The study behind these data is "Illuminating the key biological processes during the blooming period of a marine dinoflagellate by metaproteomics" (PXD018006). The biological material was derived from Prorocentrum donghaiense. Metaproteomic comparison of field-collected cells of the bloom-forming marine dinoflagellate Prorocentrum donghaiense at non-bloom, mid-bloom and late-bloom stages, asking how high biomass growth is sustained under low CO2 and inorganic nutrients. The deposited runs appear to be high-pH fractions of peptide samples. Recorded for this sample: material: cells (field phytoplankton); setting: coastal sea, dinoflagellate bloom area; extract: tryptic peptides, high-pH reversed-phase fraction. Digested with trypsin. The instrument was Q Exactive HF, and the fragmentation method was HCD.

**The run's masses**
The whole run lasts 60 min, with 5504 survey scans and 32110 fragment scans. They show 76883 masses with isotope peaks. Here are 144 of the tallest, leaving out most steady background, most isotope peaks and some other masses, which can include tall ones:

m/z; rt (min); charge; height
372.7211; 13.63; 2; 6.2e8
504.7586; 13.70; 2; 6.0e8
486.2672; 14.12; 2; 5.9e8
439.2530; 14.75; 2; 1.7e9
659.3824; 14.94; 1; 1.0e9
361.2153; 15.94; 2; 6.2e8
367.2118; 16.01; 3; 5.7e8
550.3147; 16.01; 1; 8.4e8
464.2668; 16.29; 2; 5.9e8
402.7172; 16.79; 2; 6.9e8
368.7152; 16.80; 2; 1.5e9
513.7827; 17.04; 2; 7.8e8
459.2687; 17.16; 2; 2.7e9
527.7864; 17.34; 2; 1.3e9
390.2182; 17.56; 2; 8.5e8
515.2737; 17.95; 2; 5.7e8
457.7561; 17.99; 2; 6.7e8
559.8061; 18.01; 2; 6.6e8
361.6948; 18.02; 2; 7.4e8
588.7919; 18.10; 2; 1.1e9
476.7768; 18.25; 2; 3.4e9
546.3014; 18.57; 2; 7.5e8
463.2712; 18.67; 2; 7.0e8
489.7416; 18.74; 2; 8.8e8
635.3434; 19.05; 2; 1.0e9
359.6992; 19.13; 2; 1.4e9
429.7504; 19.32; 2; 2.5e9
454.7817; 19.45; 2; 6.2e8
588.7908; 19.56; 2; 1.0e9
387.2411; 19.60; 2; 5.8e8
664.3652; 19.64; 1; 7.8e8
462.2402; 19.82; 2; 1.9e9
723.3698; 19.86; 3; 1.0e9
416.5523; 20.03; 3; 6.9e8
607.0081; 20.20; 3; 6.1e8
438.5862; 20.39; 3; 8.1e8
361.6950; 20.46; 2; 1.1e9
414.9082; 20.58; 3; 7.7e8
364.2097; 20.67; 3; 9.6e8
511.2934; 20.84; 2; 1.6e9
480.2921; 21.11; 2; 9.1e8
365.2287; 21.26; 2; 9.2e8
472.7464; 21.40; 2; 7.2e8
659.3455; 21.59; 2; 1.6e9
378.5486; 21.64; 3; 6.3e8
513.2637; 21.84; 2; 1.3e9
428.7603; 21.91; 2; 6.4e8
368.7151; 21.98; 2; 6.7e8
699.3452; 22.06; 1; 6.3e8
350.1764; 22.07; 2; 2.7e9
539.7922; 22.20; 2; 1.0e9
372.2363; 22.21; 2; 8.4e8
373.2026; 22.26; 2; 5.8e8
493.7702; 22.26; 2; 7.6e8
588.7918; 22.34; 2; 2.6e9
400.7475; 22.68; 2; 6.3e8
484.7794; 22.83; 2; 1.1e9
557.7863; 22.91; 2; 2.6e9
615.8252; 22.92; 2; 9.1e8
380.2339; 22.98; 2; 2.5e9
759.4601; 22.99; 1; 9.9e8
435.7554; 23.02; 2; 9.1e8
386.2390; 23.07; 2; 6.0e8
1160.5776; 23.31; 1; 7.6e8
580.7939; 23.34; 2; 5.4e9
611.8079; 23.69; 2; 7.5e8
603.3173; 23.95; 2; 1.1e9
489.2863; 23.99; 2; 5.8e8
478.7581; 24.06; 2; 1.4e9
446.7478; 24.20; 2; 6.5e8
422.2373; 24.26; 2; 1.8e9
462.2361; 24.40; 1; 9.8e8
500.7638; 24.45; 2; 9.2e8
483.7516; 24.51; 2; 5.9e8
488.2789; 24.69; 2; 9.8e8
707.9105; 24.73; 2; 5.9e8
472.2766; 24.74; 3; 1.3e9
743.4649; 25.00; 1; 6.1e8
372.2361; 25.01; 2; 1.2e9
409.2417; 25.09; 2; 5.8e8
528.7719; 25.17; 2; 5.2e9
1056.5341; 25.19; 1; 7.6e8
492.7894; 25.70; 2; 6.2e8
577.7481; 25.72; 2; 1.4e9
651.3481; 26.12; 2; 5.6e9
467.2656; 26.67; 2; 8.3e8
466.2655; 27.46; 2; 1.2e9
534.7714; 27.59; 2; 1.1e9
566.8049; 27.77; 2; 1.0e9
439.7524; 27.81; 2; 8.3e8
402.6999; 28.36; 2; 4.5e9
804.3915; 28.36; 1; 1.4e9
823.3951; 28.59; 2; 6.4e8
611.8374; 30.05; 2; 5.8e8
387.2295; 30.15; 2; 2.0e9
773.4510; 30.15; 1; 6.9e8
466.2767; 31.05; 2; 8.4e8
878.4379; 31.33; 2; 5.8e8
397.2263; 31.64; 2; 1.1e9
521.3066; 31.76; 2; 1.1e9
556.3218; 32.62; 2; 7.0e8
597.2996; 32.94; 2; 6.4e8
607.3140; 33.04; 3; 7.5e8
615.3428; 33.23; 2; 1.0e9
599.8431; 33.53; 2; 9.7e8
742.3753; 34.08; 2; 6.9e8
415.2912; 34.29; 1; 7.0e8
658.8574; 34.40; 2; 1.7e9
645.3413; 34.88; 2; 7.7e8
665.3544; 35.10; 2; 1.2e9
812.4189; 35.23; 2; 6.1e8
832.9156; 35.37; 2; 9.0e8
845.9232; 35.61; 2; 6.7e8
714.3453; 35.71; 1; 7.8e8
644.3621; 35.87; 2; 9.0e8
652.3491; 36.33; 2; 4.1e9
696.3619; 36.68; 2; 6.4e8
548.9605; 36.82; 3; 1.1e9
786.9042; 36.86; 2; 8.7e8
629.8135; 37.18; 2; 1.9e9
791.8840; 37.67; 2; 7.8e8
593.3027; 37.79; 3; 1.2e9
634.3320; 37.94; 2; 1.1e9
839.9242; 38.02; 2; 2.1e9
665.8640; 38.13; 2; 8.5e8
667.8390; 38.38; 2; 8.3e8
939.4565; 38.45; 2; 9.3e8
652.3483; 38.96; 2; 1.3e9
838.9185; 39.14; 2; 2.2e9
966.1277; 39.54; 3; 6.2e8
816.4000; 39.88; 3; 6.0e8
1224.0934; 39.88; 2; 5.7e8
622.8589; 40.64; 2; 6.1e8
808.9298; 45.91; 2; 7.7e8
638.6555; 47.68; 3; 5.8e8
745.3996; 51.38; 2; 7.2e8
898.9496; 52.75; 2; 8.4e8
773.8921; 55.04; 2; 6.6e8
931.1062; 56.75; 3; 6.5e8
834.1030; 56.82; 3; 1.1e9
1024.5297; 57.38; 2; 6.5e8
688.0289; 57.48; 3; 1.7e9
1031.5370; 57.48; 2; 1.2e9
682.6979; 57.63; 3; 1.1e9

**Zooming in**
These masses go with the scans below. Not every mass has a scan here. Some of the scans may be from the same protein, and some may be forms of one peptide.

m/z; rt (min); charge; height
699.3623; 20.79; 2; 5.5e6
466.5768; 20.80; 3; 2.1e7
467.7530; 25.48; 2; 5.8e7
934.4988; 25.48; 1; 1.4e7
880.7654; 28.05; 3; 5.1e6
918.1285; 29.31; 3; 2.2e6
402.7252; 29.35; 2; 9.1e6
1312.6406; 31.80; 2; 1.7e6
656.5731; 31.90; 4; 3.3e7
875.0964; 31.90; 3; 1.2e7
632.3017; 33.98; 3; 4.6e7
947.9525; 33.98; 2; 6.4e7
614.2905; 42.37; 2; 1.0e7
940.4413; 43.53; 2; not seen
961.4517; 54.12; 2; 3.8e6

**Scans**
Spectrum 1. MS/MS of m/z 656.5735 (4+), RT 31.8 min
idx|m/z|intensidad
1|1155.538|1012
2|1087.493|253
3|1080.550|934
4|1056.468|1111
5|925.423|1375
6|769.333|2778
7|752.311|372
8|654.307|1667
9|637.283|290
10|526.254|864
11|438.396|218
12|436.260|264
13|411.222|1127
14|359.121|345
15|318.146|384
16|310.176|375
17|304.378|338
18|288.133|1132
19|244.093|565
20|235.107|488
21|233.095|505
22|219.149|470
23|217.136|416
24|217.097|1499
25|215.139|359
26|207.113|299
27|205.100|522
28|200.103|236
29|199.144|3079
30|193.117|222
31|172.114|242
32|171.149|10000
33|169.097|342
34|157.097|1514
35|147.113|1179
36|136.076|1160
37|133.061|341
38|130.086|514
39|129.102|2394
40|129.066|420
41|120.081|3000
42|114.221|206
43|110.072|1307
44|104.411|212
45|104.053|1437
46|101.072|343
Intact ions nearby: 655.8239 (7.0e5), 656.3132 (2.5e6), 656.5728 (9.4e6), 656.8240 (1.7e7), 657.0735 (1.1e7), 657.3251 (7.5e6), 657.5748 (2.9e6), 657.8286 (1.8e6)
Peptide candidates:
#1 VVFSAPAKDDSHTIVMGVN[+0.9840]QDTYK | fairly high, 85%
#2 VVFSAPAKDDSHTIVMGVNQ[+0.9840]DTYK | very low, 5%
Same sequence; the site is what is uncertain.
Matched peaks, assuming the first:
* 171.149 = a2+
* 199.144 = b2+
* 120.081 = imm(F)
* 769.333 = y6+
* 129.102 = y1-H2O+
* 654.307 = y5+
* 157.097 = int(GV)
* 217.097 = int(FS-H2O)
* 104.053 = imm(M)
* 925.423 = y8+
* 110.072 = imm(H)
* 147.113 = y1+
* 136.076 = imm(Y)
* 411.222 = y3+
* 1056.468 = y9+
* 1155.538 = y10+
* 526.254 = y4+
* 244.093 = int(N[+0.9840]Q)
* 130.086 = y1-NH3+
* 235.107 = int(FS)
* 310.176 = y2+
* 752.311 = y6-NH3+
* 215.139 = int(TI)
* 359.121 = int(N[+0.9840]QD)
* 101.072 = imm(Q)
* 169.097 = int(AP)
* 207.113 = int(FS-CO)
* 637.283 = y5-NH3+
* 1087.493 = y20-NH3++

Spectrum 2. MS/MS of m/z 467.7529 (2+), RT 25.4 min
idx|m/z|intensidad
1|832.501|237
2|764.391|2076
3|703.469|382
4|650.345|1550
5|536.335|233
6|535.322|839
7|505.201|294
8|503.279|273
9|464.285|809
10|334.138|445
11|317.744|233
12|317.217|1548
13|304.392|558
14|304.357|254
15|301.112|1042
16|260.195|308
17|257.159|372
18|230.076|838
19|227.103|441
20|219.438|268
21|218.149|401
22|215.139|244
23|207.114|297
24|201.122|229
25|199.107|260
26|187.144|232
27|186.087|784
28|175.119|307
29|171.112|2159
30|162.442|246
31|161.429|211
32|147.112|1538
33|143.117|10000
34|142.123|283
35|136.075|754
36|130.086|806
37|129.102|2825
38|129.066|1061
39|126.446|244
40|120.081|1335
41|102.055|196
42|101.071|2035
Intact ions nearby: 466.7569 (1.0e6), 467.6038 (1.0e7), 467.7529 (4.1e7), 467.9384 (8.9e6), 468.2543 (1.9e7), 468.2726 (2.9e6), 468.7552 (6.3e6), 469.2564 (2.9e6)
Peptide candidates:
#1 AVNDAFGIK | high, 99%
Matched peaks:
* 143.117 = a2+
* 129.102 = y1-H2O+
* 171.112 = b2+
* 764.391 = y7+
* 650.345 = y6+
* 317.217 = y3+
* 147.112 = y1+
* 120.081 = imm(F)
* 301.112 = int(NDA)
* 535.322 = y5+
* 230.076 = int(ND)
* 464.285 = y4+
* 130.086 = y1-NH3+
* 334.138 = int(DAF)
* 257.159 = a3+
* 260.195 = y2+

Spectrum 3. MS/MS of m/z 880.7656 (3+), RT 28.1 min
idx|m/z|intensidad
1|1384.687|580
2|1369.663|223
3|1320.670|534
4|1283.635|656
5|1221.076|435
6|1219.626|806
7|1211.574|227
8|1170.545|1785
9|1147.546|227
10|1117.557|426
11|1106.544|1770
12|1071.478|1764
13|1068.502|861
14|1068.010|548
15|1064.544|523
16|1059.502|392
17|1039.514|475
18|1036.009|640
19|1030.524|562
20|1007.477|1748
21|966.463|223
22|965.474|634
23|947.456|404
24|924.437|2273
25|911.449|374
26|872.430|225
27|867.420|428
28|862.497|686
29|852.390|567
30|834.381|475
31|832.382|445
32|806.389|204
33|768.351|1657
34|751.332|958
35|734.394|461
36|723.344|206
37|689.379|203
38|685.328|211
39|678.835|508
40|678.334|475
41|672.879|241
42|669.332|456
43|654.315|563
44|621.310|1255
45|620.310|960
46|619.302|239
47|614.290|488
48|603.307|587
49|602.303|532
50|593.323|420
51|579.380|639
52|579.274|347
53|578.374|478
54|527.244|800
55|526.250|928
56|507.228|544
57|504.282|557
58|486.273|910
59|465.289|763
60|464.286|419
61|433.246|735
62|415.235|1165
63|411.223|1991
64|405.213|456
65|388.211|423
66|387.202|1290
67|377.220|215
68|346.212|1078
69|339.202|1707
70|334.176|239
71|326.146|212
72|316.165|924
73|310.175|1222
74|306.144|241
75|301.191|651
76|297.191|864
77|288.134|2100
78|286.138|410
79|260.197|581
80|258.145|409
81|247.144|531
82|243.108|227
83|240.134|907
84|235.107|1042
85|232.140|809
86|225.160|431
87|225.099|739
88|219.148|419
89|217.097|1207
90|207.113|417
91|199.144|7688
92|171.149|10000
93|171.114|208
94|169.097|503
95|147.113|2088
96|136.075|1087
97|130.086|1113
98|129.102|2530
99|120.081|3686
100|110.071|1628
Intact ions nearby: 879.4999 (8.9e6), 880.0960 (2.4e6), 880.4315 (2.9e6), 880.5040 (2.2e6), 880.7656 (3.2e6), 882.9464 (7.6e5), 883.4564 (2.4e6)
Peptide candidates:
#1 VVFSAPAKDDSHTIVM[+15.9949]GVNQDTYK as its M+2 isotope | high, 99%
Matched peaks:
* 171.149 = a2+
* 199.144 = b2+
* 120.081 = imm(F)
* 129.102 = y1-H2O+
* 924.437 = y8+
* 288.134 = int(FSA-H2O)
* 147.113 = y1+
* 411.223 = y3+
* 1170.545 = y10+
* 1106.544 = y10-CH4SO+
* 1071.478 = y9+
* 1007.477 = y9-CH4SO+
* 768.351 = y6+
* 110.071 = imm(H)
* 310.175 = y2+
* 217.097 = int(FS-H2O)
* 415.235 = b4-H2O+
* 130.086 = y1-NH3+
* 136.075 = imm(Y)
* 346.212 = b3+
* 235.107 = int(FS)
* 751.332 = y6-NH3+
* 526.250 = y4+
* 316.165 = int(VFS-H2O)
* 486.273 = b5-H2O+
* 240.134 = int(APA)
* 297.191 = int(PAK)
* 1068.502 = y19++ isotope
* 1219.626 = y11-CH4SO+
* 527.244 = y9-H2O++
* 225.099 = int(SH)
* 433.246 = b4+
* 1283.635 = y11+
* 1036.009 = y19-CH4SO++
* 1384.687 = y12+
* 654.315 = y5+
* 1030.524 = b10+
* 504.282 = b5+
* 1068.010 = y19++
* 247.144 = int(VF)
* 678.835 = b13++ isotope
* 169.097 = int(AP)
* 678.334 = b13++
* 405.213 = int(VFSA)
* 669.332 = b13-H2O++
* 867.420 = y7+
* 1117.557 = b11+
* 219.148 = int(VF-CO)
* 207.113 = int(FS-CO)
* 1059.502 = y19-NH3++
* 306.144 = int(FSA)
* 334.176 = int(VFS)
* 619.302 = b12-NH3++
* 243.108 = int(NQ)
* 1211.574 = y22-H2O++
* 326.146 = int(SHT)

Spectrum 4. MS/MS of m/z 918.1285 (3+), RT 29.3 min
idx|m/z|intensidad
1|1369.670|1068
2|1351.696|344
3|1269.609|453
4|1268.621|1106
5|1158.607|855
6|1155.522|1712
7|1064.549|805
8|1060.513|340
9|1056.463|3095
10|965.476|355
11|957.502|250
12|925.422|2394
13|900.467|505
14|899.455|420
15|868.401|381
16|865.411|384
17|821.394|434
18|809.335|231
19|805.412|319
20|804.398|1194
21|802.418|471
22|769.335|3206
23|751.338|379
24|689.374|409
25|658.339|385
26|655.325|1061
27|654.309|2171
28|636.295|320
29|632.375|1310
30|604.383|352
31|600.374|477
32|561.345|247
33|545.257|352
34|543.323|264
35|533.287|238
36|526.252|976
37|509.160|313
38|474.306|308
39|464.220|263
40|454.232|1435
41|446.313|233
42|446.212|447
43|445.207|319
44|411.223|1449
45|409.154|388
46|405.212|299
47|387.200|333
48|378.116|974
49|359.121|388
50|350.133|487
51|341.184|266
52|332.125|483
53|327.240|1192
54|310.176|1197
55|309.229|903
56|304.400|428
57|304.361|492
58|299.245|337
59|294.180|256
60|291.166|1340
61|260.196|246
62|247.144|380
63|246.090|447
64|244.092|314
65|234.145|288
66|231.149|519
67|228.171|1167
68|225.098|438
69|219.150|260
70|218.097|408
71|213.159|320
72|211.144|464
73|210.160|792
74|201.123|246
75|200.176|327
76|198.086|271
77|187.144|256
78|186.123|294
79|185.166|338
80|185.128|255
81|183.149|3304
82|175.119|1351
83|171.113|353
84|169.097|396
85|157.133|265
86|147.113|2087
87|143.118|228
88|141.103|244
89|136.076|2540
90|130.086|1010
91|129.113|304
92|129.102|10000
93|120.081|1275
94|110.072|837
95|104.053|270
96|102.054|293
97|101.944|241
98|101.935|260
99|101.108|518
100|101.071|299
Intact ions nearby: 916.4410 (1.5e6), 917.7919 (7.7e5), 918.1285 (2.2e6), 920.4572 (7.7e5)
Peptide candidates:
#1 KVVFSAPAKDDSHTIVMGVN[+0.9840]QDTYK as its M+1 isotope | fairly high, 90%
Matched peaks:
* 129.102 = y1-H2O+
* 769.335 = y6+
* 1056.463 = y9+
* 136.076 = imm(Y)
* 925.422 = y8+
* 654.309 = y5+
* 147.113 = y1+
* 1155.522 = y10+
* 411.223 = y3+
* 632.375 = b6+
* 120.081 = imm(F)
* 310.176 = y2+
* 327.240 = b3+
* 228.171 = b2+
* 1268.621 = y11+
* 1369.670 = y12+
* 130.086 = y1-NH3+
* 526.252 = y4+
* 309.229 = b3-H2O+
* 1158.607 = b11+
* 110.072 = imm(H)
* 210.160 = b2-H2O+
* 101.108 = a1+
* 211.144 = b2-NH3+
* 225.098 = int(SH)
* 169.097 = int(AP)
* 359.121 = int(N[+0.9840]QD)
* 868.401 = y7+
* 247.144 = int(VF)
* 751.338 = y6-H2O+
* 604.383 = a6+
* 1060.513 = y19++
* 185.166 = int(IV-CO)
* 299.245 = a3+
* 200.176 = a2+
* 213.159 = int(IV)
* 636.295 = y5-H2O+
* 244.092 = int(N[+0.9840]Q)
* 474.306 = b4+
* 405.212 = int(VFSA)
* 101.071 = imm(Q)
* 104.053 = imm(M)
* 543.323 = b5-H2O+
* 219.150 = int(VF-CO)
* 561.345 = b5+
* 141.103 = int(AP-CO)
* 446.313 = a4+

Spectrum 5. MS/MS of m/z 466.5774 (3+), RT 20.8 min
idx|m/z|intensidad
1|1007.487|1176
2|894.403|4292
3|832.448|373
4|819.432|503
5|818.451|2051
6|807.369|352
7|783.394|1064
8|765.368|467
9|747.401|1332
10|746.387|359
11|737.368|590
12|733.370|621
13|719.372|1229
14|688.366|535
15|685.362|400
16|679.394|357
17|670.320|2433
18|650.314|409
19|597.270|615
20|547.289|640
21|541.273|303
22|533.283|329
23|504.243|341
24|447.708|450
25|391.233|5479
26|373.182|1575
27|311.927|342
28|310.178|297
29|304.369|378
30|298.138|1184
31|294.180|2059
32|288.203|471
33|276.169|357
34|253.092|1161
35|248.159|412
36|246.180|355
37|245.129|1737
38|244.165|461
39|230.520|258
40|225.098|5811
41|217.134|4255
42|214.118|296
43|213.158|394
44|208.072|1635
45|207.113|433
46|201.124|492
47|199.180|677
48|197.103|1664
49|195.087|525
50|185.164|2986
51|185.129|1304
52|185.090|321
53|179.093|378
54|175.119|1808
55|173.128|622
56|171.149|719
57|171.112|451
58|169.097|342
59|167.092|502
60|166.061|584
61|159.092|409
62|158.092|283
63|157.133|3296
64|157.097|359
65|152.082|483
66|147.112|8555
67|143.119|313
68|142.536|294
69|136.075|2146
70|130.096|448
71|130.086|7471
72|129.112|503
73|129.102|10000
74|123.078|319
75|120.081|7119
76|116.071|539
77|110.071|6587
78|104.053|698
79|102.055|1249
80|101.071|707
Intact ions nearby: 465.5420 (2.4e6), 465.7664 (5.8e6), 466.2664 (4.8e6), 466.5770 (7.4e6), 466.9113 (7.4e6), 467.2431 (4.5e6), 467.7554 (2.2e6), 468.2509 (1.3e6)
Peptide candidates:
#1 SHTRDPAEIPFK | high, 99%
Matched peaks:
* 129.102 = y1-H2O+
* 147.112 = y1+
* 130.086 = y1-NH3+
* 120.081 = imm(F)
* 110.071 = imm(H)
* 225.098 = b2+
* 391.233 = y3+
* 894.403 = b8+
* 217.134 = int(PF-CO)
* 294.180 = y2+
* 245.129 = int(PF)
* 197.103 = a2+
* 373.182 = int(TRD)
* 102.055 = imm(E)
* 298.138 = int(PAE)
* 1007.487 = b9+
* 597.270 = b5+
* 737.368 = a7+
* 129.112 = imm(R)
* 765.368 = b7+
* 447.708 = b8++
* 276.169 = y2-H2O+
* 169.097 = int(PA)
* 504.243 = b9++

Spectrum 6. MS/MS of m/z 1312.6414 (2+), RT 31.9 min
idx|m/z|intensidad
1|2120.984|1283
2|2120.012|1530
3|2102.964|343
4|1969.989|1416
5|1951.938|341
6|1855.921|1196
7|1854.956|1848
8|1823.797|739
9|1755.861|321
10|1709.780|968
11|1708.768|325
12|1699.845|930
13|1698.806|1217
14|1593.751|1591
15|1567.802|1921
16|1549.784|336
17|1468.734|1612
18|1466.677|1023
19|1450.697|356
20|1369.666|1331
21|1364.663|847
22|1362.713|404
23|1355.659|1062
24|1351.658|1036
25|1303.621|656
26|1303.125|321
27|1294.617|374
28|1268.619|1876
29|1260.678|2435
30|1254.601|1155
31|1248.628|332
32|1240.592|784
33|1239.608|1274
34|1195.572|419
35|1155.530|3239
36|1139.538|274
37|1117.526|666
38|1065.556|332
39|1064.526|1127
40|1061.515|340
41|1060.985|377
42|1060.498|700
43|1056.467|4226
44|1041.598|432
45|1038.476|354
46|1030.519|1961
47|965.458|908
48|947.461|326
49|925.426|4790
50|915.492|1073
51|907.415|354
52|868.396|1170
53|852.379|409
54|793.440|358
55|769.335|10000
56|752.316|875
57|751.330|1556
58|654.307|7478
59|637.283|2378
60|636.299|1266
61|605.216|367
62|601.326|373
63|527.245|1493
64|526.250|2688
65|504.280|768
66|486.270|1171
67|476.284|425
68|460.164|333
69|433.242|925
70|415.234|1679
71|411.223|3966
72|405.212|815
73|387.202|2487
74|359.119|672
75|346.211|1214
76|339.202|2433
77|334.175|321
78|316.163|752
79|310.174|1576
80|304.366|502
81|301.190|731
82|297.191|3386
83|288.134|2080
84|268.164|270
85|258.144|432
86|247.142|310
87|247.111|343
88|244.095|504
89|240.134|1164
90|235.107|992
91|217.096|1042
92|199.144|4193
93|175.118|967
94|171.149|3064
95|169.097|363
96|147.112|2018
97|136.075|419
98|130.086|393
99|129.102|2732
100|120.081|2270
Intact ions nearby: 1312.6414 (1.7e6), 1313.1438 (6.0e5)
Peptide candidates:
#1 VVFSAPAKDDSHTIVMGVN[+0.9840]QDTYK as its M+1 isotope | fairly high, 90%
Matched peaks:
* 769.335 = y6+
* 654.307 = y5+
* 925.426 = y8+
* 1056.467 = y9+
* 199.144 = b2+
* 411.223 = y3+
* 297.191 = int(PAK)
* 1155.530 = y10+
* 171.149 = a2+
* 129.102 = y1-H2O+
* 526.250 = y4+
* 387.202 = int(VMGV)
* 637.283 = y5-NH3+
* 120.081 = imm(F)
* 147.112 = y1+
* 1030.519 = b10+
* 1567.802 = b15+
* 1268.619 = y11+
* 1854.956 = b18+
* 415.234 = b4-H2O+
* 1468.734 = b14+
* 1593.751 = y14+
* 310.174 = y2+
* 751.330 = y6-H2O+
* 2120.012 = y19+
* 527.245 = int(PAKDD)
* 1969.989 = b19+
* 1369.666 = y12+
* 636.299 = y5-H2O+
* 346.211 = b3+
* 486.270 = b5-H2O+
* 868.396 = y7+
* 240.134 = int(APA)
* 1254.601 = b12+
* 915.492 = b9+
* 1355.659 = b13+
* 217.096 = int(FS-H2O)
* 1351.658 = y12-H2O+
* 235.107 = int(FS)
* 1709.780 = y15+ isotope
* 433.242 = b4+
* 752.316 = y6-NH3+
* 405.212 = int(VFSA)
* 504.280 = b5+
* 316.163 = int(VFS-H2O)
* 1823.797 = y16+
* 1060.498 = y19++
* 359.119 = int(N[+0.9840]QD)
* 1303.621 = p-NH3++
* 476.284 = a5+
* 136.075 = imm(Y)
* 130.086 = y1-NH3+
* 601.326 = b6+
* 169.097 = int(AP)
* 907.415 = y8-H2O+
* 2102.964 = y19-NH3+
* 1549.784 = b15-H2O+
* 460.164 = int(N[+0.9840]QDT)
* 1708.768 = y15+
* 1303.125 = p-H2O++
* 1755.861 = b17+
* 334.175 = int(VFS)
* 247.142 = int(VF)
* 1139.538 = y21++

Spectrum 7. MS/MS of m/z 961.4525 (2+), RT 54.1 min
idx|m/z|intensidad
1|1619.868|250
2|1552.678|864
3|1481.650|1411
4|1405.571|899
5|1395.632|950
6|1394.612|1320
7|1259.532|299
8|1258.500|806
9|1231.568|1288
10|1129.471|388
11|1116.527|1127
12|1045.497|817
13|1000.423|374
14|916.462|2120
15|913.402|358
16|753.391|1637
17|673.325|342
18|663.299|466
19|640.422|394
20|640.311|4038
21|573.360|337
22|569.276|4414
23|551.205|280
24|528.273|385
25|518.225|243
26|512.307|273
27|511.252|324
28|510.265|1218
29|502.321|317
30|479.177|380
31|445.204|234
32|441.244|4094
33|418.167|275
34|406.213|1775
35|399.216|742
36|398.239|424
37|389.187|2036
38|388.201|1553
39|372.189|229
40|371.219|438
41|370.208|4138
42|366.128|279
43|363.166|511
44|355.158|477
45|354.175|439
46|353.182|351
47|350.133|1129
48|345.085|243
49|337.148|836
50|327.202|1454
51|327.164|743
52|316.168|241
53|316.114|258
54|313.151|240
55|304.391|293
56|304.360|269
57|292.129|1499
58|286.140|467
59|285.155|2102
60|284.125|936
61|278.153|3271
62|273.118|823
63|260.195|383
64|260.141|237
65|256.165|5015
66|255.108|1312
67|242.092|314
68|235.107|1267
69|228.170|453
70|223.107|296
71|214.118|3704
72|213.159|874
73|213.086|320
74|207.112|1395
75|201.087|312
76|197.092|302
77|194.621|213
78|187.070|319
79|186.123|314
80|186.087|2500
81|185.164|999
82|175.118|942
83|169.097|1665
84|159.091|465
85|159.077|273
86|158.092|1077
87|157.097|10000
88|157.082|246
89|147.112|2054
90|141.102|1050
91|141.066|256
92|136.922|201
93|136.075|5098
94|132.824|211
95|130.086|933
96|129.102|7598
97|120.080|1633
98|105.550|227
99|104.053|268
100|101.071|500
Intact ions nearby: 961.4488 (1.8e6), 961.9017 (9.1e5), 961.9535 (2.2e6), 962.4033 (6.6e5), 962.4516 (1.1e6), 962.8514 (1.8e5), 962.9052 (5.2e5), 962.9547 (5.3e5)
Peptide candidates:
#1 [+43.0058]-LVNASYDAEYLAYQMK | fairly high, 90%
Matched peaks:
* 157.097 = b1+
* 129.102 = a1+
* 136.075 = imm(Y)
* 256.165 = b2+
* 569.276 = y4+
* 370.208 = b3+
* 441.244 = b4+
* 640.311 = y5+
* 214.118 = int(VN)
* 278.153 = y2+
* 186.087 = int(NA)
* 916.462 = y7+
* 285.155 = int(VNA)
* 147.112 = y1+
* 389.187 = y3-NH3+
* 406.213 = y3+
* 753.391 = y6+
* 388.201 = y3-H2O+
* 292.129 = int(YQ)
* 1481.650 = y12+
* 207.112 = int(AY-CO)
* 1394.612 = y11+
* 255.108 = int(NAS-H2O)
* 1231.568 = y10+
* 235.107 = int(AY)
* 510.265 = b5-H2O+
* 350.133 = int(YDA)
* 1116.527 = y9+
* 158.092 = int(NA-CO)
* 130.086 = y1-NH3+
* 1552.678 = y13+
* 273.118 = int(NAS)
* 1045.497 = y8+
* 363.166 = int(AYQ)
* 101.071 = imm(Q)
* 228.170 = a2+
* 528.273 = b5+
* 479.177 = int(YDAE)
* 353.182 = b3-NH3+
* 673.325 = b6-H2O+
* 511.252 = b5-NH3+
* 187.070 = int(DA)
* 186.123 = int(VN-CO)
* 201.087 = int(AE)
* 366.128 = int(SYD)
* 159.077 = int(AS)
* 104.053 = imm(M)
* 316.114 = int(DAE)
* 141.066 = int(AS-H2O)
* 260.141 = y2-H2O+
* 372.189 = int(VNAS)

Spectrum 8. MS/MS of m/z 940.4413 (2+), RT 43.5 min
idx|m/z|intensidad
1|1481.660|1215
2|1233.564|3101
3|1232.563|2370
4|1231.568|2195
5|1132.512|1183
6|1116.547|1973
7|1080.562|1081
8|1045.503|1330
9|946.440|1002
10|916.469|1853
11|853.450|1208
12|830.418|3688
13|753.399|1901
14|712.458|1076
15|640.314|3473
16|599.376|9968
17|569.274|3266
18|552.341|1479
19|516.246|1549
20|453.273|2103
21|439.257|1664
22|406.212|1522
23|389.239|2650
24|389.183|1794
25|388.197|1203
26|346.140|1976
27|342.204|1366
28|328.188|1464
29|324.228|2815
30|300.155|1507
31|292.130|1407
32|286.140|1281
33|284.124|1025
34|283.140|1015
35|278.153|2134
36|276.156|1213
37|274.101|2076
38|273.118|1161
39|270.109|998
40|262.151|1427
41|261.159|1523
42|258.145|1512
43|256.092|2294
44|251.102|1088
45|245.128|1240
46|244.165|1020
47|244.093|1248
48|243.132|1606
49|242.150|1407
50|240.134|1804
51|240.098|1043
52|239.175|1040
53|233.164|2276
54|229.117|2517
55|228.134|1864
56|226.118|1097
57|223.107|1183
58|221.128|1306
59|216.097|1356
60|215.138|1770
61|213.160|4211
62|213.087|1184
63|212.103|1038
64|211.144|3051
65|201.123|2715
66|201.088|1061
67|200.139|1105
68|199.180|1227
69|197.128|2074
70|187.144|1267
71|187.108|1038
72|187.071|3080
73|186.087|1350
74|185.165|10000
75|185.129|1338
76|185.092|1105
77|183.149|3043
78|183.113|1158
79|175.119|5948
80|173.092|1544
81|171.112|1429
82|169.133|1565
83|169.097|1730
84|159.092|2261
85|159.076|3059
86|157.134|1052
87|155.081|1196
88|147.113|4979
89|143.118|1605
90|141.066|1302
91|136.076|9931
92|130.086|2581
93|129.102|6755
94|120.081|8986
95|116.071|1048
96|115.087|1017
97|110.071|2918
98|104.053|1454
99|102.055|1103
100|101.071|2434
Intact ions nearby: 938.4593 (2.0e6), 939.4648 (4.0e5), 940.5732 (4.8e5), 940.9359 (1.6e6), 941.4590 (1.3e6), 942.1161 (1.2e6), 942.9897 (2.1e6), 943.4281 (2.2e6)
Relative to scan 7, this peptide measures about 42.02 Da lighter. Shared peaks include scan 7's y4+, y5+, y6+, y7+, y8+, y9+, y10+ and y12+. Moved by the same mass: that scan's b3+ to 328.188.
Peptide candidates:
#1 LVN[+0.9840]ASYDAEYLAYQMK | high, 99%
Matched peaks:
* 185.165 = a2+
* 136.076 = imm(Y)
* 129.102 = y1-H2O+
* 147.113 = y1+
* 213.160 = b2+
* 640.314 = y5+
* 569.274 = y4+
* 1233.564 = y10+ 2nd isotope
* 130.086 = y1-NH3+
* 101.071 = imm(Q)
* 1232.563 = y10+ isotope
* 256.092 = int(N[+0.9840]AS-H2O)
* 1231.568 = y10+
* 278.153 = y2+
* 274.101 = int(N[+0.9840]AS)
* 1116.547 = y9+
* 753.399 = y6+
* 916.469 = y7+
* 389.183 = y3-NH3+
* 406.212 = y3+
* 328.188 = b3+
* 104.053 = imm(M)
* 1045.503 = y8+
* 286.140 = int(VN[+0.9840]A)
* 1481.660 = y12+
* 102.055 = imm(E)

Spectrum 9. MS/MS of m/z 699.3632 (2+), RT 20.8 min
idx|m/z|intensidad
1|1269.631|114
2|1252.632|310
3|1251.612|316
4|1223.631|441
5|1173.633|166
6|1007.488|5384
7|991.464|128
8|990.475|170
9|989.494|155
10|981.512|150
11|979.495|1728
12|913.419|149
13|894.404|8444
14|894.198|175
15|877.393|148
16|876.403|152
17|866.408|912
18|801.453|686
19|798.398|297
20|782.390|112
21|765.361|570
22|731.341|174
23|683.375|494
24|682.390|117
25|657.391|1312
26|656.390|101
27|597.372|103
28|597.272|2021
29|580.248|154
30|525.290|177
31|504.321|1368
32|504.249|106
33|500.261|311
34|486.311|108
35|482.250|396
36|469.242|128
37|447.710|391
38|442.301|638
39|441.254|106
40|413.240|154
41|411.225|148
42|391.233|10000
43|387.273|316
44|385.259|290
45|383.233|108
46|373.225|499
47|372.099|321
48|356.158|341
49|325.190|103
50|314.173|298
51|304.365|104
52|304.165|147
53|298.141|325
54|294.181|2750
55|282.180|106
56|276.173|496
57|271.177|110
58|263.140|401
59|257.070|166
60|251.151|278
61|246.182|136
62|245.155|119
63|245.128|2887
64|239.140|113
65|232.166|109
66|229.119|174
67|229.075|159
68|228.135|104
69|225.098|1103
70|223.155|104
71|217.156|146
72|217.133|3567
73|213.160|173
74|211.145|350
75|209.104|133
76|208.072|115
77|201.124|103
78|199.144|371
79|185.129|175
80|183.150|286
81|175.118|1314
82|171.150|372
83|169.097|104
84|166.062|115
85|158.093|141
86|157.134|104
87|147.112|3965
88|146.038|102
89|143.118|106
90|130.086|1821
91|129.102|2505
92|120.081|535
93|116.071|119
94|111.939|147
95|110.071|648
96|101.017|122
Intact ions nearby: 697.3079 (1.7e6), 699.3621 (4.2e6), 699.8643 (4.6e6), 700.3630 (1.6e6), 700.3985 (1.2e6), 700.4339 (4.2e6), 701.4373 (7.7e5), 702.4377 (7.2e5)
Same neutral mass as scan 5, in a different charge state and at about the same time. Recurring here: scan 5's b7+, b8+, b8++, b9+, b9++, y1+, y2+ and y3+.
Peptide candidates:
#1 SHTRDPAEIPFK | high, 99%
Matched peaks:
* 391.233 = y3+
* 894.404 = b8+
* 1007.488 = b9+
* 147.112 = y1+
* 217.133 = int(PF-CO)
* 245.128 = int(PF)
* 294.181 = y2+
* 129.102 = y1-H2O+
* 597.272 = b5+
* 130.086 = y1-NH3+
* 979.495 = a9+
* 504.321 = y4+
* 225.098 = b2+
* 866.408 = a8+
* 801.453 = y7+
* 110.071 = imm(H)
* 765.361 = b7+
* 120.081 = imm(F)
* 373.225 = y3-H2O+
* 276.173 = y2-H2O+
* 482.250 = b4+
* 447.710 = b8++
* 211.145 = int(IP)
* 298.141 = int(PAE)
* 1251.612 = b11+
* 314.173 = int(AEI)
* 183.150 = int(IP-CO)
* 1173.633 = y10+
* 580.248 = b5-NH3+
* 876.403 = b8-H2O+
* 411.225 = int(PAEI)
* 486.311 = y4-H2O+
* 504.249 = b9++
* 169.097 = int(PA)

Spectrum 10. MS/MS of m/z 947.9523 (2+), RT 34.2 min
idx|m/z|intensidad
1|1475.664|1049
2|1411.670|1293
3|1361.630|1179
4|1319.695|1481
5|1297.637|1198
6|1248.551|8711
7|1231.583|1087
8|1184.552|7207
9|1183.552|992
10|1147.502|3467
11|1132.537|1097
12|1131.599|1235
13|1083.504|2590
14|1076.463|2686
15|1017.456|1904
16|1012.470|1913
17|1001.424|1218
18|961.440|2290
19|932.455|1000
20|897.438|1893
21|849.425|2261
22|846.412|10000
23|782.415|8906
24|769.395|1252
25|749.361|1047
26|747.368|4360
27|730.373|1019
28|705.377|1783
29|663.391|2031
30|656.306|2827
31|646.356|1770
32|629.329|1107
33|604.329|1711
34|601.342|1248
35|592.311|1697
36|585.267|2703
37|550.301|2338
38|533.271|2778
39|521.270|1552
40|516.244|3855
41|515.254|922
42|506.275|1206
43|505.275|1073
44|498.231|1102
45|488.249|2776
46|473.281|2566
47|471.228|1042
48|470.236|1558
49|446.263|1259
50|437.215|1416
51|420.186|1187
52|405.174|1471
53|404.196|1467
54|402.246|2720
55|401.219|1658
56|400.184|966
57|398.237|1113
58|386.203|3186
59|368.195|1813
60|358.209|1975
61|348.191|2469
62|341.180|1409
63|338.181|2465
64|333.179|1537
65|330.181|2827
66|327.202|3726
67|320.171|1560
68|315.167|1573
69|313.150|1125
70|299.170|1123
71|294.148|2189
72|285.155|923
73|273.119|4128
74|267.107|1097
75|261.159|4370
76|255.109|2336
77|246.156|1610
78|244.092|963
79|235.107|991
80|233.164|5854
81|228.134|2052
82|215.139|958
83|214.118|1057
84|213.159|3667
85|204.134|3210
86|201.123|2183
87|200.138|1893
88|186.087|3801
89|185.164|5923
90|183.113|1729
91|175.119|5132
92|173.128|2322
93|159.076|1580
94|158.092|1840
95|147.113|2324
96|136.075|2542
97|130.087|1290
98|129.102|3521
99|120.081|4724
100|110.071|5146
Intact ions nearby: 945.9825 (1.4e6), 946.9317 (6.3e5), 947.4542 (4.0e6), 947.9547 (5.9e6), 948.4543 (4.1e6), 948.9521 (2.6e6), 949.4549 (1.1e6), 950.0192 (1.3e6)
Peptide candidates:
#1 LVNASYDAEYLAYQM[+15.9949]K | fairly high, 90%
Matched peaks:
* 185.164 = a2+
* 327.202 = b3+
* 213.159 = b2+
* 129.102 = y1-H2O+
* 656.306 = y5+
* 585.267 = y4+
* 136.075 = imm(Y)
* 147.113 = y1+
* 294.148 = y2+
* 358.209 = y3-CH4SO+
* 592.311 = y5-CH4SO+
* 521.270 = y4-CH4SO+
* 404.196 = y3-H2O+
* 130.087 = y1-NH3+
* 769.395 = y6+
* 398.237 = b4+
* 1132.537 = y9+
* 932.455 = y7+
Probable second peptide in the scan: LFSANITADDPNEM[+15.9949]IAR, 2+, precursor 947.45. Ions: y1+ 175.119, y2+ 246.156, b2+ 261.159, b3+ 348.191, y4+ 506.275, b5+ 533.271, b6+ 646.356, y6+ 749.361, y7+ 846.412, y8+ 961.440, y9+ 1076.463, y10+ 1147.502, y11+ 1248.551, y12+ 1361.630

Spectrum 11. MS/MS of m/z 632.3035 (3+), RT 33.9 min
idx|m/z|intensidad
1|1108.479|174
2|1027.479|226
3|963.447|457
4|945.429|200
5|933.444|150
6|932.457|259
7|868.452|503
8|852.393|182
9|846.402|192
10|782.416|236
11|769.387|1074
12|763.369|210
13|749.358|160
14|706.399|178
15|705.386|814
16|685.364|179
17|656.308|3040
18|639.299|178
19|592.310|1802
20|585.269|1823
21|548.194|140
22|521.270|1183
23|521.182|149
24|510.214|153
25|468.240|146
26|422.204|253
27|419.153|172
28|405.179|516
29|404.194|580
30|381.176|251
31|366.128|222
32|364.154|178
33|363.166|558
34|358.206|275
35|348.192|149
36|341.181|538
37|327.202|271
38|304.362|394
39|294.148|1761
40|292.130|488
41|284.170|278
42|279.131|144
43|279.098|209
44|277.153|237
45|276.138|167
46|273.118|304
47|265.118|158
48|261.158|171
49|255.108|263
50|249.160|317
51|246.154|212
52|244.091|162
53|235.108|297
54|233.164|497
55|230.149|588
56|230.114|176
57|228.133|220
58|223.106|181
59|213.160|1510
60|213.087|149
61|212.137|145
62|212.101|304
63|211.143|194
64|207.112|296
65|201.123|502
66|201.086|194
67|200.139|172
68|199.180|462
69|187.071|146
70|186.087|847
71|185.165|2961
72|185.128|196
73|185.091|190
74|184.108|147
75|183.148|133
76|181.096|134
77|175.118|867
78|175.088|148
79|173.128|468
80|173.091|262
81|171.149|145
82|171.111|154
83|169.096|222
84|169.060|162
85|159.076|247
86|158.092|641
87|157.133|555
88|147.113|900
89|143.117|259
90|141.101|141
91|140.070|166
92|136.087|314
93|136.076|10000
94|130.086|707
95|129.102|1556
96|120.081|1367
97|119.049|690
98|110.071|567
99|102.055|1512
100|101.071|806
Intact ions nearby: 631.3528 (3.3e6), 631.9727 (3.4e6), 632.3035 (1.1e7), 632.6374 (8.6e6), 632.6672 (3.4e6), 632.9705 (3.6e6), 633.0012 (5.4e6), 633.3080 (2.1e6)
Same neutral mass as scan 10, at another charge and at about the same time. Shared peaks include that scan's b2+, b3+, y1+, y2+, y4+, y5+, y6+ and y7+.
Peptide candidates:
#1 LVNASYDAEYLAYQM[+15.9949]K | high, 99%
Matched peaks:
* 136.076 = imm(Y)
* 656.308 = y5+
* 185.165 = a2+
* 585.269 = y4+
* 592.310 = y5-CH4SO+
* 294.148 = y2+
* 129.102 = y1-H2O+
* 102.055 = imm(E)
* 213.160 = b2+
* 521.270 = y4-CH4SO+
* 769.387 = y6+
* 147.113 = y1+
* 186.087 = int(NA)
* 101.071 = imm(Q)
* 130.086 = y1-NH3+
* 158.092 = int(NA-CO)
* 230.149 = y2-CH4SO+
* 404.194 = y3-H2O+
* 363.166 = int(AYQ)
* 157.133 = int(LA-CO)
* 405.179 = y3-NH3+
* 868.452 = y7-CH4SO+
* 292.130 = int(YQ)
* 963.447 = b9+
* 249.160 = int(YL-CO)
* 273.118 = int(NAS)
* 235.108 = int(AY)
* 207.112 = int(AY-CO)
* 358.206 = y3-CH4SO+
* 327.202 = b3+
* 255.108 = int(NAS-H2O)
* 173.091 = int(AE-CO)
* 932.457 = y7+
* 422.204 = y3+
* 159.076 = int(AS)
* 277.153 = int(YL)
* 366.128 = int(SYD)
* 763.369 = b7+
* 279.098 = int(YD)
* 945.429 = b9-H2O+
* 185.128 = int(LA)
* 201.086 = int(AE)
* 1108.479 = b10-H2O+
* 276.138 = y2-H2O+
* 348.192 = int(YLA)
* 468.240 = b5-NH3+
* 187.071 = int(DA)

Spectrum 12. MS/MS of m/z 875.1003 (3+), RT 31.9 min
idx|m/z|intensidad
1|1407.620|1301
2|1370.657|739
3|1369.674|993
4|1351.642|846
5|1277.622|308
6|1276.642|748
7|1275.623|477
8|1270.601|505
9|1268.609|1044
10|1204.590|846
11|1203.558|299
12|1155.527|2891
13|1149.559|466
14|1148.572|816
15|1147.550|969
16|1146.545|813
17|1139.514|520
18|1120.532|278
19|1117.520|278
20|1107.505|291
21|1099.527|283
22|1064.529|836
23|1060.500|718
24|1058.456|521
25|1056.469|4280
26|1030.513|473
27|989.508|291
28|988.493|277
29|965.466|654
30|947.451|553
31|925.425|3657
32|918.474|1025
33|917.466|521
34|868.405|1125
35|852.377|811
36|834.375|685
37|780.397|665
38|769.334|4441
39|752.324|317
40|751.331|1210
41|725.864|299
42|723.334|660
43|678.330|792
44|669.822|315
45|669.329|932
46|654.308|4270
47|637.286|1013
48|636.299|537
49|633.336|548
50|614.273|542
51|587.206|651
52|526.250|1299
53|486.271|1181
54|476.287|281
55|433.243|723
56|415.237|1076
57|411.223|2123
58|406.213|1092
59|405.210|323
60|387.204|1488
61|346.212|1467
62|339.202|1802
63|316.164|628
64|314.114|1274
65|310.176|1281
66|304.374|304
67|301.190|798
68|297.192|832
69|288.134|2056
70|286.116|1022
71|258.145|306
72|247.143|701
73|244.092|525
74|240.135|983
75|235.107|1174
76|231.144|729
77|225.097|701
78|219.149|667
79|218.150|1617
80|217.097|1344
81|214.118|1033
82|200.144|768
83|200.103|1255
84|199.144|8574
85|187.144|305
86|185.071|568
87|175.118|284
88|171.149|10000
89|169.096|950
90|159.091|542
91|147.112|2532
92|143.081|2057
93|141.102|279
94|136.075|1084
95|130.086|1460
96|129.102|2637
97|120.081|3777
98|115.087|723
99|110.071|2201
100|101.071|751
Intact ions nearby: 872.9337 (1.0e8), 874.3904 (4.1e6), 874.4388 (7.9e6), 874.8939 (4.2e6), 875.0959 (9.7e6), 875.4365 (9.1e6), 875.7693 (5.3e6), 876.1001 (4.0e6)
The same neutral mass as scan 1, in a different charge state and at about the same time. Shared peaks include that scan's y2+, y3+, y4+, y5+, y6+, y8+, y9+ and y10+.
Peptide candidates:
#1 VVFSAPAKDDSHTIVMGVN[+0.9840]QDTYK | high, 99%
Matched peaks:
* 171.149 = a2+
* 199.144 = b2+
* 769.334 = y6+
* 1056.469 = y9+
* 654.308 = y5+
* 120.081 = imm(F)
* 925.425 = y8+
* 1155.527 = y10+
* 129.102 = y1-H2O+
* 147.112 = y1+
* 110.071 = imm(H)
* 411.223 = y3+
* 387.204 = int(VMGV)
* 346.212 = b3+
* 130.086 = y1-NH3+
* 217.097 = int(FS-H2O)
* 526.250 = y4+
* 310.176 = y2+
* 751.331 = y6-H2O+
* 486.271 = b5-H2O+
* 235.107 = int(FS)
* 868.405 = y7+
* 136.075 = imm(Y)
* 415.237 = b4-H2O+
* 1268.609 = y11+
* 637.286 = y5-NH3+
* 1369.674 = y12+
* 240.135 = int(APA)
* 169.096 = int(AP)
* 669.329 = b13-H2O++
* 1351.642 = y12-H2O+
* 297.192 = int(PAK)
* 678.330 = b13++
* 101.071 = imm(Q)
* 433.243 = b4+
* 1060.500 = y19++
* 225.097 = int(SH)
* 247.143 = int(VF)
* 219.149 = int(VF-CO)
* 614.273 = int(PAKDDS)
* 636.299 = y5-H2O+
* 244.092 = int(N[+0.9840]Q)
* 1030.513 = b10+
* 405.210 = int(VFSA)
* 669.822 = b13-NH3++
* 725.864 = b14-H2O++
* 141.102 = int(AP-CO)

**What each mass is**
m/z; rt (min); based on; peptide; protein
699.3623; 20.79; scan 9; SHTRDPAEIPFK; GAPDH
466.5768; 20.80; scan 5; SHTRDPAEIPFK; GAPDH
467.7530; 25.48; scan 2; AVNDAFGIK; GAPDH
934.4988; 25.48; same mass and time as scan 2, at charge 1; AVNDAFGIK; GAPDH
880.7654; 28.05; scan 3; VVFSAPAKDDSHTIVM[+15.9949]GVNQDTYK as its M+2 isotope; GAPDH
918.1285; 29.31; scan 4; KVVFSAPAKDDSHTIVMGVN[+0.9840]QDTYK as its M+1 isotope; GAPDH
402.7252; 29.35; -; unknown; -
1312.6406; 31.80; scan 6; VVFSAPAKDDSHTIVMGVN[+0.9840]QDTYK as its M+1 isotope; GAPDH
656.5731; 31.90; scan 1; VVFSAPAKDDSHTIVMGVN[+0.9840]QDTYK (site uncertain); GAPDH
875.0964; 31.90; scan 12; VVFSAPAKDDSHTIVMGVN[+0.9840]QDTYK; GAPDH
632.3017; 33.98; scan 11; LVNASYDAEYLAYQM[+15.9949]K; GAPDH
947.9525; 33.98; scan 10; LVNASYDAEYLAYQM[+15.9949]K; GAPDH
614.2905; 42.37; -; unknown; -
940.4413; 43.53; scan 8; LVN[+0.9840]ASYDAEYLAYQMK; GAPDH
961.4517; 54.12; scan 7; [+43.0058]-LVNASYDAEYLAYQMK; GAPDH

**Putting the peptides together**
- Scans 1, 2, 3, 4, 5, 6, 7, 8, 9, 10, 11 and 12: 5 peptides of Glyceraldehyde-3-phosphate dehydrogenase (GAPDH, T2B2L6, Prorocentrum donghaiense). These scans cover residues 12-27, 56-67, 97-121 and 143-151 of its 317 residues.